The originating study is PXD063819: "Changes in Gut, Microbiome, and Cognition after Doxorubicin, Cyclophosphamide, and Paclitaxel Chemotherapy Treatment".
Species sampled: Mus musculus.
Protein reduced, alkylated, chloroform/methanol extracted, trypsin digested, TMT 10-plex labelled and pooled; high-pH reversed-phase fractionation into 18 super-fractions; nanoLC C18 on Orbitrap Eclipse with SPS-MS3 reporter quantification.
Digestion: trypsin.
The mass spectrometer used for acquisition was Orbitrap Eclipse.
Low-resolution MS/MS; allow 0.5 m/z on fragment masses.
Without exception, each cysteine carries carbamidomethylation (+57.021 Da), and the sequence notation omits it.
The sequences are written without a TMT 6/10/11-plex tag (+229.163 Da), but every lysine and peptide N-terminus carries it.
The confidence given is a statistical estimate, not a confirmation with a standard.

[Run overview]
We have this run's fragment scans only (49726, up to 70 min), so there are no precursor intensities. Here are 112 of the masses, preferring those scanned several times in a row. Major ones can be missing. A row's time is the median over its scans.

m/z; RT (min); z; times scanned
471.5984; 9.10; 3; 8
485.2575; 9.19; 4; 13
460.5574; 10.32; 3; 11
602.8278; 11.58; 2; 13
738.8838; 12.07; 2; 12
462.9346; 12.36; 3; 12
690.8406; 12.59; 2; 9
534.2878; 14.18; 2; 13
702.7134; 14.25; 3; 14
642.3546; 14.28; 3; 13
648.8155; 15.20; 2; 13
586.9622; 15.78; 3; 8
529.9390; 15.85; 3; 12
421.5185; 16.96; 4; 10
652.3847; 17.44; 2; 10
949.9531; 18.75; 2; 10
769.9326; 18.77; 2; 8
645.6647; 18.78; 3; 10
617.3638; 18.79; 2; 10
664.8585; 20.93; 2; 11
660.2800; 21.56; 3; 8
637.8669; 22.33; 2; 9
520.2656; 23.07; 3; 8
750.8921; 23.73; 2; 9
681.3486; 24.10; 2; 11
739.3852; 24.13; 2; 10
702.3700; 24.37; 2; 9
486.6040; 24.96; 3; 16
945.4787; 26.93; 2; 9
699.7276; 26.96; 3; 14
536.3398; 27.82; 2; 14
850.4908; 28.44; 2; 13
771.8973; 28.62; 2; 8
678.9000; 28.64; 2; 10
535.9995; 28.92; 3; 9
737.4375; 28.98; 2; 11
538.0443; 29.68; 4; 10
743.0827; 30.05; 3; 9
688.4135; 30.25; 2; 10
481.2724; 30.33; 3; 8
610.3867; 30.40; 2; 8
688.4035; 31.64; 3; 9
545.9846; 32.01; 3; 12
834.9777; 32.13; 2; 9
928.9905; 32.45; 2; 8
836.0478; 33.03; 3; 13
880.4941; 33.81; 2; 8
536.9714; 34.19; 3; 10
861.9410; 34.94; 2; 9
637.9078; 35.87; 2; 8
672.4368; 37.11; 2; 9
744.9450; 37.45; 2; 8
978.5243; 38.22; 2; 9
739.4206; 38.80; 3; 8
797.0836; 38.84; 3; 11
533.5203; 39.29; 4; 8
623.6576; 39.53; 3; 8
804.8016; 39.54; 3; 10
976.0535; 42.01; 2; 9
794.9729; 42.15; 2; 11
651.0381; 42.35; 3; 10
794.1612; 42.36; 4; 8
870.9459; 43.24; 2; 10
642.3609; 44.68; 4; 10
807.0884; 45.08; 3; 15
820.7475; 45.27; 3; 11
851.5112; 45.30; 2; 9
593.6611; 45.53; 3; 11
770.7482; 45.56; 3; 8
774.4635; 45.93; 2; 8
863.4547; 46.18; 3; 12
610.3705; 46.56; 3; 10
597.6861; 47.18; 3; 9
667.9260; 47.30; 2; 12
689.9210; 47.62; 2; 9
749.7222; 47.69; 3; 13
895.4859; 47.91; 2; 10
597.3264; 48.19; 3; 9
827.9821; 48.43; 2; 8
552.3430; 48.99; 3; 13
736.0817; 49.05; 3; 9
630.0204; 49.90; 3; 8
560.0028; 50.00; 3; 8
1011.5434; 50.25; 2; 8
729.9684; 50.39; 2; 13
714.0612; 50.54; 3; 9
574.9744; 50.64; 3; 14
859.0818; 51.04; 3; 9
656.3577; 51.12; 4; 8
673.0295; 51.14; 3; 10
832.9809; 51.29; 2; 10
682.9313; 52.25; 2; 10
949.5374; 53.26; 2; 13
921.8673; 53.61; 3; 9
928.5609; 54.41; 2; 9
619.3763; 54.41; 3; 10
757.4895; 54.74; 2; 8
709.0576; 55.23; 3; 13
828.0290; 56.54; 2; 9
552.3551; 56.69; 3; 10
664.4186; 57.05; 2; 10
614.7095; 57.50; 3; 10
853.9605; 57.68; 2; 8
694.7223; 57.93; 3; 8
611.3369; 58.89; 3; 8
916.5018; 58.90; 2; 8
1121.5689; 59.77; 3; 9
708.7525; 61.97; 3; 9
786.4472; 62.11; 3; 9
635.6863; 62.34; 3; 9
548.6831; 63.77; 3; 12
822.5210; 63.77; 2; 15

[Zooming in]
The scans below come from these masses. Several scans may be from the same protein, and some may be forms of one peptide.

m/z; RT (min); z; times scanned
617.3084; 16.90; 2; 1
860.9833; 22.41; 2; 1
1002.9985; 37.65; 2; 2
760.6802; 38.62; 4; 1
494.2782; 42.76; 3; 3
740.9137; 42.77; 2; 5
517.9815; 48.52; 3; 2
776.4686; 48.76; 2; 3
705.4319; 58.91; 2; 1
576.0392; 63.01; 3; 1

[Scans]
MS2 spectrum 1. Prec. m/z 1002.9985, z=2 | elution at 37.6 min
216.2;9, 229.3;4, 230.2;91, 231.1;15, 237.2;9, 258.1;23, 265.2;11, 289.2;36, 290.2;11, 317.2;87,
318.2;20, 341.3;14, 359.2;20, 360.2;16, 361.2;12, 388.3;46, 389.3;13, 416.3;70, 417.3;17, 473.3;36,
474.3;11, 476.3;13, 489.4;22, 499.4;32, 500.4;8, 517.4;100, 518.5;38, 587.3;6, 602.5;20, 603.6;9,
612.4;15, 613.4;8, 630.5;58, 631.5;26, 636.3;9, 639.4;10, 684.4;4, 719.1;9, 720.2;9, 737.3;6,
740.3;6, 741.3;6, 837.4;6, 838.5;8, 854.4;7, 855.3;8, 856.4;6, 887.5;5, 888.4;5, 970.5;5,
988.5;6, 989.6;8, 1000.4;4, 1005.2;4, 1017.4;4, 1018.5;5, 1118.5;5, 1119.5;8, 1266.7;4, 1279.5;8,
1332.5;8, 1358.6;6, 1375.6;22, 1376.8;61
Explained peaks: y2 +DR = 290.2; y4 +VS = 476.3; y5 +Y = 639.4; y6 +T = 740.3; y7 +N = 854.4; y8 +Y = 1017.4; y9 +T = 1118.5; y11 +PC = 1375.6; b1 +S = 317.2; b2 +V = 416.3; b3 +T = 517.4; b4 +L = 630.5; b6 +PC = 887.5; b7 +T = 988.5; y3-H2O = 359.2; y7-NH3 = 837.4; y8-NH3 = 1000.4; y11-NH3 = 1358.6; b3-H2O = 499.4; b4-H2O = 612.4; b7-H2O = 970.5; a1 = 289.2; a2 = 388.3; a3 = 489.4; a4 = 602.5; b2 isotope = 417.3; b3-H2O isotope = 500.4; b3 isotope = 518.5; b4 isotope = 631.5
Hits: {"SVTLPCTYNTYVSDR": "secure, 99%"}
From: Cell surface A33 antigen (Gpa33, Q9JKA5)

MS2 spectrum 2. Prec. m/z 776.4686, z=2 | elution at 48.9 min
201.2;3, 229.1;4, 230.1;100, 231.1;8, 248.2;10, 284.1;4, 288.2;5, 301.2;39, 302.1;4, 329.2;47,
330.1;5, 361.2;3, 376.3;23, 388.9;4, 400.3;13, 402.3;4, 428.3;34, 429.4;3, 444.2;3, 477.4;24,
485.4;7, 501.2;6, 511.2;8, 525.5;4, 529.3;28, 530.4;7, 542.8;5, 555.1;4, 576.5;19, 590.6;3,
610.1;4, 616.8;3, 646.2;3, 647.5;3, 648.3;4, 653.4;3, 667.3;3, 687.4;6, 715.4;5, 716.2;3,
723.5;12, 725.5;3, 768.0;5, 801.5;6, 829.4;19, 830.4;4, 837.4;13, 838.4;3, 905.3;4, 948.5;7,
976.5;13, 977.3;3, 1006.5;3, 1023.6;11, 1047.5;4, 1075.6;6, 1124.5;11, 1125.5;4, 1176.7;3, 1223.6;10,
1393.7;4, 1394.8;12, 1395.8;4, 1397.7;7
Explained peaks: y1 +K = 376.3; y2 +T = 477.4; y3 +V = 576.5; y4 +F = 723.5; y5 +N = 837.4; y6 +W = 1023.6; y7 +T = 1124.5; y8 +V = 1223.6; b1 +V = 329.2; b2 +V = 428.3; b3 +T = 529.3; b4 +W = 715.4; b5 +N = 829.4; b6 +F = 976.5; b7 +V = 1075.6; b8 +T = 1176.7; y6-NH3 = 1006.5; b3-H2O = 511.2; a1 = 301.2; a2 = 400.3; a5 = 801.5; b2 isotope = 429.4; b3 isotope = 530.4; b5 isotope = 830.4; y5 isotope = 838.4; y7 isotope = 1125.5
Hits: {"VVTWNFVTK": "secure, 99%"}
From: Cell surface A33 antigen (Gpa33, Q9JKA5)

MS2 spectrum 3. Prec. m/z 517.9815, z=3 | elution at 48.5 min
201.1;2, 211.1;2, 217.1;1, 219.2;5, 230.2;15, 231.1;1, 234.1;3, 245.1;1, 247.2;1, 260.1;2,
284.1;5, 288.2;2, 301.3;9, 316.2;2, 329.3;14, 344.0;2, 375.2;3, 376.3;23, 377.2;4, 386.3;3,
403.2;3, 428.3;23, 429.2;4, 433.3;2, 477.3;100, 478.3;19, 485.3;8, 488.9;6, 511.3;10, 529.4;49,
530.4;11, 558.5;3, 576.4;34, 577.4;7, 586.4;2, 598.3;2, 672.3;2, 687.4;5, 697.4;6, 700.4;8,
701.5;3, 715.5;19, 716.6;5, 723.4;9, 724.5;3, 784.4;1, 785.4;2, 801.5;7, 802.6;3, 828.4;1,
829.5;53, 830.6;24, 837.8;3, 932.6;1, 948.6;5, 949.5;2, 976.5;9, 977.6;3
The same neutral mass as scan 2, in a different charge state and at about the same time. The peaks in common include that scan's b3, b4, b5, b6, y1, y2, y3 and y4.
Explained peaks: y1 +K = 376.3; y2 +T = 477.3; y3 +V = 576.4; y4 +F = 723.4; b1 +V = 329.3; b2 +V = 428.3; b3 +T = 529.4; b4 +W = 715.5; b5 +N = 829.5; b6 +F = 976.5; b6^2+ = 488.9; b3-H2O = 511.3; b4-H2O = 697.4; a1 = 301.3; y1 isotope = 377.2; b2 isotope = 429.2; y2 isotope = 478.3; b3 isotope = 530.4; y3 isotope = 577.4; b4 isotope = 716.6; y4 isotope = 724.5; b5 isotope = 830.6; b6 isotope = 977.6
Hits: {"VVTWNFVTK": "secure, 99%"}
From: Cell surface A33 antigen (Gpa33, Q9JKA5)

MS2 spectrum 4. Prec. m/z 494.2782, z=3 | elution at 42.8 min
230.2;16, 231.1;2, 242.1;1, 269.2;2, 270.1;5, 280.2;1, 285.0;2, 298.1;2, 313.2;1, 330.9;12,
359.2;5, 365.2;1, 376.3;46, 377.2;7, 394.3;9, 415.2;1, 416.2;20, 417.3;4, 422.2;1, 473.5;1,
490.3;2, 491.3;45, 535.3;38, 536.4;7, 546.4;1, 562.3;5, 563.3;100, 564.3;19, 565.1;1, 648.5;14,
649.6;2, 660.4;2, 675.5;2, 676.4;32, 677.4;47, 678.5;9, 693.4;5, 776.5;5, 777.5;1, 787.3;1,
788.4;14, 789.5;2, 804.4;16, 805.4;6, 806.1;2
Explained peaks: y1 +K = 376.3; y2 +D = 491.3; y3 +W = 677.4; y7^2+ = 562.3; b1 +E = 359.2; b2 +G = 416.2; b3 +F = 563.3; b4 +I = 676.4; b5 +Q = 804.4; y4-NH3 = 788.4; a3 = 535.3; y1 isotope = 377.2; b2 isotope = 417.3; b3 isotope = 564.3; y3 isotope = 678.5; y4-NH3 isotope = 789.5
Hits: {"EGFIQWDK": "secure, 99%"}
From: Cell surface A33 antigen (Gpa33, Q9JKA5)

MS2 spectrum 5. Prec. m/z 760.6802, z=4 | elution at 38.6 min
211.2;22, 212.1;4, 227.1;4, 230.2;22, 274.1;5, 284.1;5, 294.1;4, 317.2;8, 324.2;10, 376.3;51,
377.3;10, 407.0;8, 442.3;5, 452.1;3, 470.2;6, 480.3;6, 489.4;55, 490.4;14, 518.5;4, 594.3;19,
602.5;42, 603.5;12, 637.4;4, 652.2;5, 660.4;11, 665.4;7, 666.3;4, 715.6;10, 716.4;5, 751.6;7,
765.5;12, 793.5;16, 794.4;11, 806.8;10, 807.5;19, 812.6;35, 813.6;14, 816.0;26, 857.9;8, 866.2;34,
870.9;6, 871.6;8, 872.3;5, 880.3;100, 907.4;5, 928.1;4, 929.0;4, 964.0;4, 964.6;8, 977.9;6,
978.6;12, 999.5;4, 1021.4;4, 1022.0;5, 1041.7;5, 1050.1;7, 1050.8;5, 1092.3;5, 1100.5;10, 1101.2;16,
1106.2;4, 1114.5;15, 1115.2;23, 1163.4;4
Explained peaks: y1 +K = 376.3; y2 +L = 489.4; y3 +L = 602.5; y4 +L = 715.6; y5 +P = 812.6; y5^2+ = 407.0; b1 +S = 317.2; b2 +Y = 480.3; b3 +N = 594.3; b4 +A = 665.4; b5 +Q = 793.5; b6 +N = 907.4; b9^2+ +QQR = 660.4; b11^2+ +PL = 765.5; b12^2+ +T = 816.0; b13^2+ +Q = 880.3; b17^2+ = 1050.1; b18^2+ +E = 1114.5; a4 = 637.4; y1 isotope = 377.3; y2 isotope = 490.4; y3 isotope = 603.5; b4 isotope = 666.3; y4 isotope = 716.4; y5 isotope = 813.6
Hits: {"SYNAQNQQRPLTQPVSGEPLLLK": "secure, 99%"}
From: Cell surface A33 antigen (Gpa33, Q9JKA5)

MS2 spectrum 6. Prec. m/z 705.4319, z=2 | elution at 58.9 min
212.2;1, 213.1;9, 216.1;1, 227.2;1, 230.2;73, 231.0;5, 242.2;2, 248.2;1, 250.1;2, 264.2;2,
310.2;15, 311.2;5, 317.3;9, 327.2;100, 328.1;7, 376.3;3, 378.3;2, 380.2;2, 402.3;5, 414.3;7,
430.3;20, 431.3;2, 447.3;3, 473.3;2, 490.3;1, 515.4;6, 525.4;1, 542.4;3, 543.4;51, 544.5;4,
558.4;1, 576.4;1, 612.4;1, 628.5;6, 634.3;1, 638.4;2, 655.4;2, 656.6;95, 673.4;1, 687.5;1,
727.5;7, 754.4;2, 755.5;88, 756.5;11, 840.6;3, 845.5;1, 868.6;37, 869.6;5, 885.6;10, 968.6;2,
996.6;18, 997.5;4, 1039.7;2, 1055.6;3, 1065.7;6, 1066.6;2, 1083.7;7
Explained peaks: y2 +PN = 230.2; y3 +P = 327.2; y4 +S = 414.3; y5 +Q = 542.4; y6 +L = 655.4; y7 +V = 754.4; b1 +S = 317.3; b2 +L = 430.3; b3 +L = 543.4; b4 +L = 656.6; b5 +V = 755.5; b6 +L = 868.6; b7 +Q = 996.6; b8 +S = 1083.7; y2-NH3 = 213.1; y3-NH3 = 310.2; b8-H2O = 1065.7; a2 = 402.3; a3 = 515.4; a4 = 628.5; a5 = 727.5; a6 = 840.6; b2 isotope = 431.3; b3 isotope = 544.5; b5 isotope = 756.5; b6 isotope = 869.6; b7 isotope = 997.5; b8-H2O isotope = 1066.6
Hits: {"SLLLVLQSPPN": "secure, 99%"}
From: Alpha-mannosidase 2C1 (Man2c1, Q91W89)

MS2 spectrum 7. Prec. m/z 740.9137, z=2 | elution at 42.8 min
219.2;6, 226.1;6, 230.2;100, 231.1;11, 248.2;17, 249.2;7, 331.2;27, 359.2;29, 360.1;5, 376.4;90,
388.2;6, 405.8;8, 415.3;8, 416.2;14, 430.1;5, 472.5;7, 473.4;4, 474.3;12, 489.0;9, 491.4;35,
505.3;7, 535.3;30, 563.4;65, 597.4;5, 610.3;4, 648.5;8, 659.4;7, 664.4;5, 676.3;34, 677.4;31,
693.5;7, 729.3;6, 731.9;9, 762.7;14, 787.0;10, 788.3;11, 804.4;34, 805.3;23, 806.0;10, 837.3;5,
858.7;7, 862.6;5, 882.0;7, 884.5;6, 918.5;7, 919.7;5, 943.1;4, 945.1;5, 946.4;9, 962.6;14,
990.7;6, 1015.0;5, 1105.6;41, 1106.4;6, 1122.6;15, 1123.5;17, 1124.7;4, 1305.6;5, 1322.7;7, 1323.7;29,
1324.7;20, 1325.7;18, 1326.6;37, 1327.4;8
Same neutral mass as scan 4, at another charge and at about the same time. The peaks in common include scan 4's b1, b2, b3, b4, b5, y1 and y2.
Explained peaks: y1 +K = 376.4; y2 +D = 491.4; y5 +IQW = 918.5; y7 +GF = 1122.6; b1 +E = 359.2; b2 +G = 416.2; b3 +F = 563.4; b4 +I = 676.3; b5 +Q = 804.4; b7 +WD = 1105.6; y2-NH3 = 474.3; y4-NH3 = 788.3; a1 = 331.2; a2 = 388.2; a3 = 535.3; precursor-H2O^2+ = 731.9; b1 isotope = 360.1; b7 isotope = 1106.4
Hits: {"EGFIQWDK": "secure, 99%"}
From: Cell surface A33 antigen (Gpa33, Q9JKA5)

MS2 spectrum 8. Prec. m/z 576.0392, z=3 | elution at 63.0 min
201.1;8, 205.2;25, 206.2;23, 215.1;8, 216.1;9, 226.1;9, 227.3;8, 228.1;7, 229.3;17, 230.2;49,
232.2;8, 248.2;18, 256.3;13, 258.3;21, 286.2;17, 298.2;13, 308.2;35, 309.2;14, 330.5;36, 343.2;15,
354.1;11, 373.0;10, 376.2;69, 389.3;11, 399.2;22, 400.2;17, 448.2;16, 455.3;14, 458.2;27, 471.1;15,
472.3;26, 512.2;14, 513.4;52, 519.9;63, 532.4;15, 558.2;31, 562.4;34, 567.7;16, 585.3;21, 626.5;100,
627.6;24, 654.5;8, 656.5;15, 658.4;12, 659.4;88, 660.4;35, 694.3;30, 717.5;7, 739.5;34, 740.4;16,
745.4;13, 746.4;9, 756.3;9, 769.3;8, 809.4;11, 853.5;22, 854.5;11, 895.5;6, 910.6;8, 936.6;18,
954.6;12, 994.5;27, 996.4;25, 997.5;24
Explained peaks: y1 +K = 376.2; y2 +W = 562.4; y3 +P = 659.4; y3^2+ = 330.5; b3 +GLL = 513.4; b4 +I = 626.5; b5 +I = 739.5; b7 +NT = 954.6; b7-H2O = 936.6; b4 isotope = 627.6; y3 isotope = 660.4; b5 isotope = 740.4
Hits: {"GLLIINTLPWK": "secure, 99%"}
From: Alpha-mannosidase 2C1 (Man2c1, Q91W89)

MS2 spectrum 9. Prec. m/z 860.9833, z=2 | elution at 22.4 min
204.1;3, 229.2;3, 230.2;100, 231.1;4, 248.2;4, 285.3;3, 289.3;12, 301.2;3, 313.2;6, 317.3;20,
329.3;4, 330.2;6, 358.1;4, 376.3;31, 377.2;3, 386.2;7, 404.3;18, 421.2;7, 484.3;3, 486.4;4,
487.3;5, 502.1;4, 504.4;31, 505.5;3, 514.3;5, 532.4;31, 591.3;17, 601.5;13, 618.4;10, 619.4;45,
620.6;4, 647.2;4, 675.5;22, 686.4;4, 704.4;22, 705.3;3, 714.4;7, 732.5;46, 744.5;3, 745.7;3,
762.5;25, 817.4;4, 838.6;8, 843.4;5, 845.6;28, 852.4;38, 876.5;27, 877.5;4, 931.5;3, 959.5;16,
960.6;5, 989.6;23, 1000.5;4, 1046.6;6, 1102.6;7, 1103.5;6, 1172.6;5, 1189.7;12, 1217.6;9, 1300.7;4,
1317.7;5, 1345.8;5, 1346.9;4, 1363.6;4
Explained peaks: y3 +NQK = 618.4; y4 +G = 675.5; y5 +S = 762.5; y6 +N = 876.5; y7 +L = 989.6; y9 +SL = 1189.7; b1 +S = 317.3; b2 +S = 404.3; b3 +Q = 532.4; b4 +S = 619.4; b5 +L = 732.5; b6 +L = 845.6; b7 +N = 959.5; b8 +S = 1046.6; b10 +GN = 1217.6; b11 +Q = 1345.8; y2-NH3 = 487.3; y5-H2O = 744.5; y10-NH3 = 1300.7; b2-H2O = 386.2; b3-H2O = 514.3; b5-H2O = 714.4; a1 = 289.3; a4 = 591.3; a5 = 704.4; y1 or a2 = 376.3; y2 or a3 = 504.4; b4-H2O or y3-NH3 = 601.5; precursor-H2O^2+ = 852.4; b4 isotope = 620.6; y6 isotope = 877.5; b7 isotope = 960.6; b11 isotope = 1346.9
Hits: {"SSQSLLNSGNQK": "secure, 99%"}
From: Immunoglobulin kappa variable 8-28 (Igkv8-28, A0A0G2JE47)

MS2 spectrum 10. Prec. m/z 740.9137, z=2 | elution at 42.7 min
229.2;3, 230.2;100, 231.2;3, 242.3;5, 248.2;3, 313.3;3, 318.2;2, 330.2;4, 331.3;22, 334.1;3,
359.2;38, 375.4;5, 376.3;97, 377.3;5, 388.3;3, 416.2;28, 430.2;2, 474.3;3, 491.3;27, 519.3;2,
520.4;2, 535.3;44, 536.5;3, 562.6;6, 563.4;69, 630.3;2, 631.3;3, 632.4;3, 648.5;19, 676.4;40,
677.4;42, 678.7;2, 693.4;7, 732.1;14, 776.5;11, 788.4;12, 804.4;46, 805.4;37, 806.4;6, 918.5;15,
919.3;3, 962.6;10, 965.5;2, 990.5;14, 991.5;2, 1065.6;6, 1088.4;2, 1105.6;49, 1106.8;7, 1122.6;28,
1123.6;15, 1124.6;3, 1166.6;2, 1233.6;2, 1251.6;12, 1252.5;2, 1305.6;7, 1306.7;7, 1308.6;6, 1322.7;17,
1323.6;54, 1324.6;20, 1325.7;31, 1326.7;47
Same precursor as scan 7 and at about the same time. The peaks in common include that scan's b3, b4, b5, b7, y1, y2, y5 and y7.
Explained peaks: y1 +K = 376.3; y2 +D = 491.3; y3 +W = 677.4; y5 +IQ = 918.5; y6 +F = 1065.6; y7 +G = 1122.6; b1 +E = 359.2; b2 +G = 416.2; b3 +F = 563.4; b4 +I = 676.4; b5 +Q = 804.4; b6 +W = 990.5; b7 +D = 1105.6; y2-NH3 = 474.3; y4-NH3 = 788.4; b7-NH3 = 1088.4; a1 = 331.3; a2 = 388.3; a3 = 535.3; a4 = 648.5; a5 = 776.5; precursor-H2O^2+ = 732.1; y1 isotope = 377.3; b6 isotope = 991.5; b7 isotope = 1106.8; y7 isotope = 1123.6
Hits: {"EGFIQWDK": "secure, 99%"}
From: Cell surface A33 antigen (Gpa33, Q9JKA5)

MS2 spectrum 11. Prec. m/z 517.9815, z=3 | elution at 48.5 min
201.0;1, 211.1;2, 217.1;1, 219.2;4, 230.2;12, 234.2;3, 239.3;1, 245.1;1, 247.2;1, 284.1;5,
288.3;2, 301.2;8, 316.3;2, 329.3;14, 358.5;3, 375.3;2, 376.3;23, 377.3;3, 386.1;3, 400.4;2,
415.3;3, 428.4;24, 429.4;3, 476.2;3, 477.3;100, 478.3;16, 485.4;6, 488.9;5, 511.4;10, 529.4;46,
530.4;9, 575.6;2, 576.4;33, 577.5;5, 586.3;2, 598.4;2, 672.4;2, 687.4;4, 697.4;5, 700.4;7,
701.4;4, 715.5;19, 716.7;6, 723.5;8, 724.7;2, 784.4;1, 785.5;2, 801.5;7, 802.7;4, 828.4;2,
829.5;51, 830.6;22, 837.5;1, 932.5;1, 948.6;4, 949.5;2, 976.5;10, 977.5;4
The same precursor as scan 3 and at about the same time. Recurring here: that scan's b4, b5, b6, b6^2+, y1, y2, y3 and y4.
Explained peaks: y1 +K = 376.3; y2 +T = 477.3; y3 +V = 576.4; y4 +F = 723.5; b1 +V = 329.3; b2 +V = 428.4; b3 +T = 529.4; b4 +W = 715.5; b5 +N = 829.5; b5^2+ = 415.3; b6 +F = 976.5; b6^2+ = 488.9; b3-H2O = 511.4; b4-H2O = 697.4; a1 = 301.2; a2 = 400.4; y1 isotope = 377.3; b2 isotope = 429.4; y2 isotope = 478.3; b3 isotope = 530.4; y3 isotope = 577.5; b4 isotope = 716.7; y4 isotope = 724.7; b5 isotope = 830.6; b6 isotope = 977.5
Hits: {"VVTWNFVTK": "secure, 99%"}
From: Cell surface A33 antigen (Gpa33, Q9JKA5)

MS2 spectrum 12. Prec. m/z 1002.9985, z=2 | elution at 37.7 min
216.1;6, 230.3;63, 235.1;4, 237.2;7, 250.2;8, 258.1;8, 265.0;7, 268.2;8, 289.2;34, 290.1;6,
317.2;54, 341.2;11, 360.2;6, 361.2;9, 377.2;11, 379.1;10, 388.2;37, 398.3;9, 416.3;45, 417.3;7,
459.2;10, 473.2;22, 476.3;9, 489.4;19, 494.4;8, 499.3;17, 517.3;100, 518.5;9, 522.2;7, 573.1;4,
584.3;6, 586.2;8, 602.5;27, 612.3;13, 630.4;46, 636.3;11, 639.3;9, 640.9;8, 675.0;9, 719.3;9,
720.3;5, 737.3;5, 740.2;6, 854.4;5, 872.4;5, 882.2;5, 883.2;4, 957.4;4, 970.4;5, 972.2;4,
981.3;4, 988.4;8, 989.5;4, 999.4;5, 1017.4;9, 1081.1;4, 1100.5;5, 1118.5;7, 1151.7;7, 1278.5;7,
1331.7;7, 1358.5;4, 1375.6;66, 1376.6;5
The same precursor as scan 1 and at about the same time. The peaks in common include scan 1's y2, y4, y5, y6, y7, y8, y9 and y11.
Explained peaks: y2 +DR = 290.1; y3 +S = 377.2; y4 +V = 476.3; y5 +Y = 639.3; y6 +T = 740.2; y7 +N = 854.4; y8 +Y = 1017.4; y9 +T = 1118.5; y10 +C = 1278.5; y11 +P = 1375.6; b1 +S = 317.2; b2 +V = 416.3; b3 +T = 517.3; b4 +L = 630.4; b7 +PCT = 988.4; b8 +Y = 1151.7; y3-NH3 = 360.2; y4-NH3 = 459.2; y9-H2O = 1100.5; y11-NH3 = 1358.5; b2-H2O = 398.3; b3-H2O = 499.3; b4-H2O = 612.3; a1 = 289.2; a2 = 388.2; a3 = 489.4; a4 = 602.5; b2 isotope = 417.3; b3 isotope = 518.5; b7 isotope = 989.5; y11 isotope = 1376.6
Hits: {"SVTLPCTYNTYVSDR": "secure, 99%"}
From: Cell surface A33 antigen (Gpa33, Q9JKA5)

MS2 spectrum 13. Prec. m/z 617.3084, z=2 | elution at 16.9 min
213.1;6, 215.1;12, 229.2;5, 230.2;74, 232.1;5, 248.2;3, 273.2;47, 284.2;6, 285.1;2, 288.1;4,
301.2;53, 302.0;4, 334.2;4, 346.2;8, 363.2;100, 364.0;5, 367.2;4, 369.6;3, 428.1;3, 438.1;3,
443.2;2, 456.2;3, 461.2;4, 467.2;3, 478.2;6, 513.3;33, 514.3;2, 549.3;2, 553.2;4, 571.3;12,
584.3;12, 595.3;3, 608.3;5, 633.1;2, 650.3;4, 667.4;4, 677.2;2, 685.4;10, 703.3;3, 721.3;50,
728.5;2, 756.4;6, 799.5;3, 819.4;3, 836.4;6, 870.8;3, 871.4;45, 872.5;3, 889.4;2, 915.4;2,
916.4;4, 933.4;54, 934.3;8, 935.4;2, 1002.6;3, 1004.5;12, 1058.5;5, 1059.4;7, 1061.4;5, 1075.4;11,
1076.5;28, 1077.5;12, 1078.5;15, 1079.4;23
Explained peaks: y2 +GR = 232.1; y3 +M = 363.2; y4 +D = 478.2; y5 +A = 549.3; y6 +T = 650.3; y7 +A = 721.3; y8 +D = 836.4; y9 +P = 933.4; y9^2+ = 467.2; b1 +A = 301.2; b3 +PD = 513.3; b4 +A = 584.3; b5 +T = 685.4; b6 +A = 756.4; b7 +D = 871.4; b8 +M = 1002.6; b9 +G = 1059.4; y2-NH3 = 215.1; y3-NH3 = 346.2; y4-NH3 = 461.2; y7-H2O = 703.3; y8-NH3 = 819.4; y9-H2O = 915.4; y9-NH3 = 916.4; b5-H2O = 667.4; a1 = 273.2; precursor-H2O^2+ = 608.3; y3 isotope = 364.0; b3 isotope = 514.3; b7 isotope = 872.5; y9 isotope = 934.3
Hits: {"APDATADMGR": "secure, 99%"}
From: Alpha-mannosidase 2C1 (Man2c1, Q91W89)

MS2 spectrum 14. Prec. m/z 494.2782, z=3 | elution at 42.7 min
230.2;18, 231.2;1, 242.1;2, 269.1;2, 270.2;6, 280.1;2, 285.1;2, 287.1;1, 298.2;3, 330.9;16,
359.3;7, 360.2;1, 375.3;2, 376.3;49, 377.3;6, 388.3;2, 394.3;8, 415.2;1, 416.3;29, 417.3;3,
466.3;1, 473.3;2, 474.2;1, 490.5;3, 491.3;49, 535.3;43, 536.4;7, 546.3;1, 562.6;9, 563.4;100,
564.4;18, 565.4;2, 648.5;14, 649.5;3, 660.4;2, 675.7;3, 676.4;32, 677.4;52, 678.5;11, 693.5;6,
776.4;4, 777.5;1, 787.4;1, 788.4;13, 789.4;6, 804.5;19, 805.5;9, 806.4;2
The same precursor as scan 4 and at about the same time. Recurring here: scan 4's b2, b3, b4, b5, y1, y2 and y3.
Explained peaks: y1 +K = 376.3; y2 +D = 491.3; y3 +W = 677.4; b2 +EG = 416.3; b3 +F = 563.4; b4 +I = 676.4; b5 +Q = 804.5; a3 = 535.3; a4 = 648.5; y1 isotope = 377.3; b2 isotope = 417.3; b3 isotope = 564.4; y3 isotope = 678.5
Hits: {"EGFIQWDK": "secure, 99%"}
From: Cell surface A33 antigen (Gpa33, Q9JKA5)

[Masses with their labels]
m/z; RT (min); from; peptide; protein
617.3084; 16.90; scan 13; APDATADMGR; Man2c1
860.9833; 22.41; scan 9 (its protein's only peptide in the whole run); SSQSLLNSGNQK; Igkv8-28 (rests on one peptide)
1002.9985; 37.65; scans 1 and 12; SVTLPCTYNTYVSDR; Gpa33
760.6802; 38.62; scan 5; SYNAQNQQRPLTQPVSGEPLLLK; Gpa33
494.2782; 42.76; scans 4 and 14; EGFIQWDK; Gpa33
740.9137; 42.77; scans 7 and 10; EGFIQWDK; Gpa33
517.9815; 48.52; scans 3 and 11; VVTWNFVTK; Gpa33
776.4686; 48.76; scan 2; VVTWNFVTK; Gpa33
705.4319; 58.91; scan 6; SLLLVLQSPPN; Man2c1
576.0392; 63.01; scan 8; GLLIINTLPWK; Man2c1

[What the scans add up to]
- Scans 1, 2, 3, 4, 5, 7, 10, 11, 12 and 14: 4 peptides of Cell surface A33 antigen (Gpa33, Q9JKA5). These scans cover residues 38-60, 69-77 and 177-199 of its 319 residues.
- Scans 6, 8 and 13: 3 peptides of Alpha-mannosidase 2C1 (Man2c1, Q91W89). These scans cover residues 622-632, 891-900 and 1029-1039 of its 1039 residues.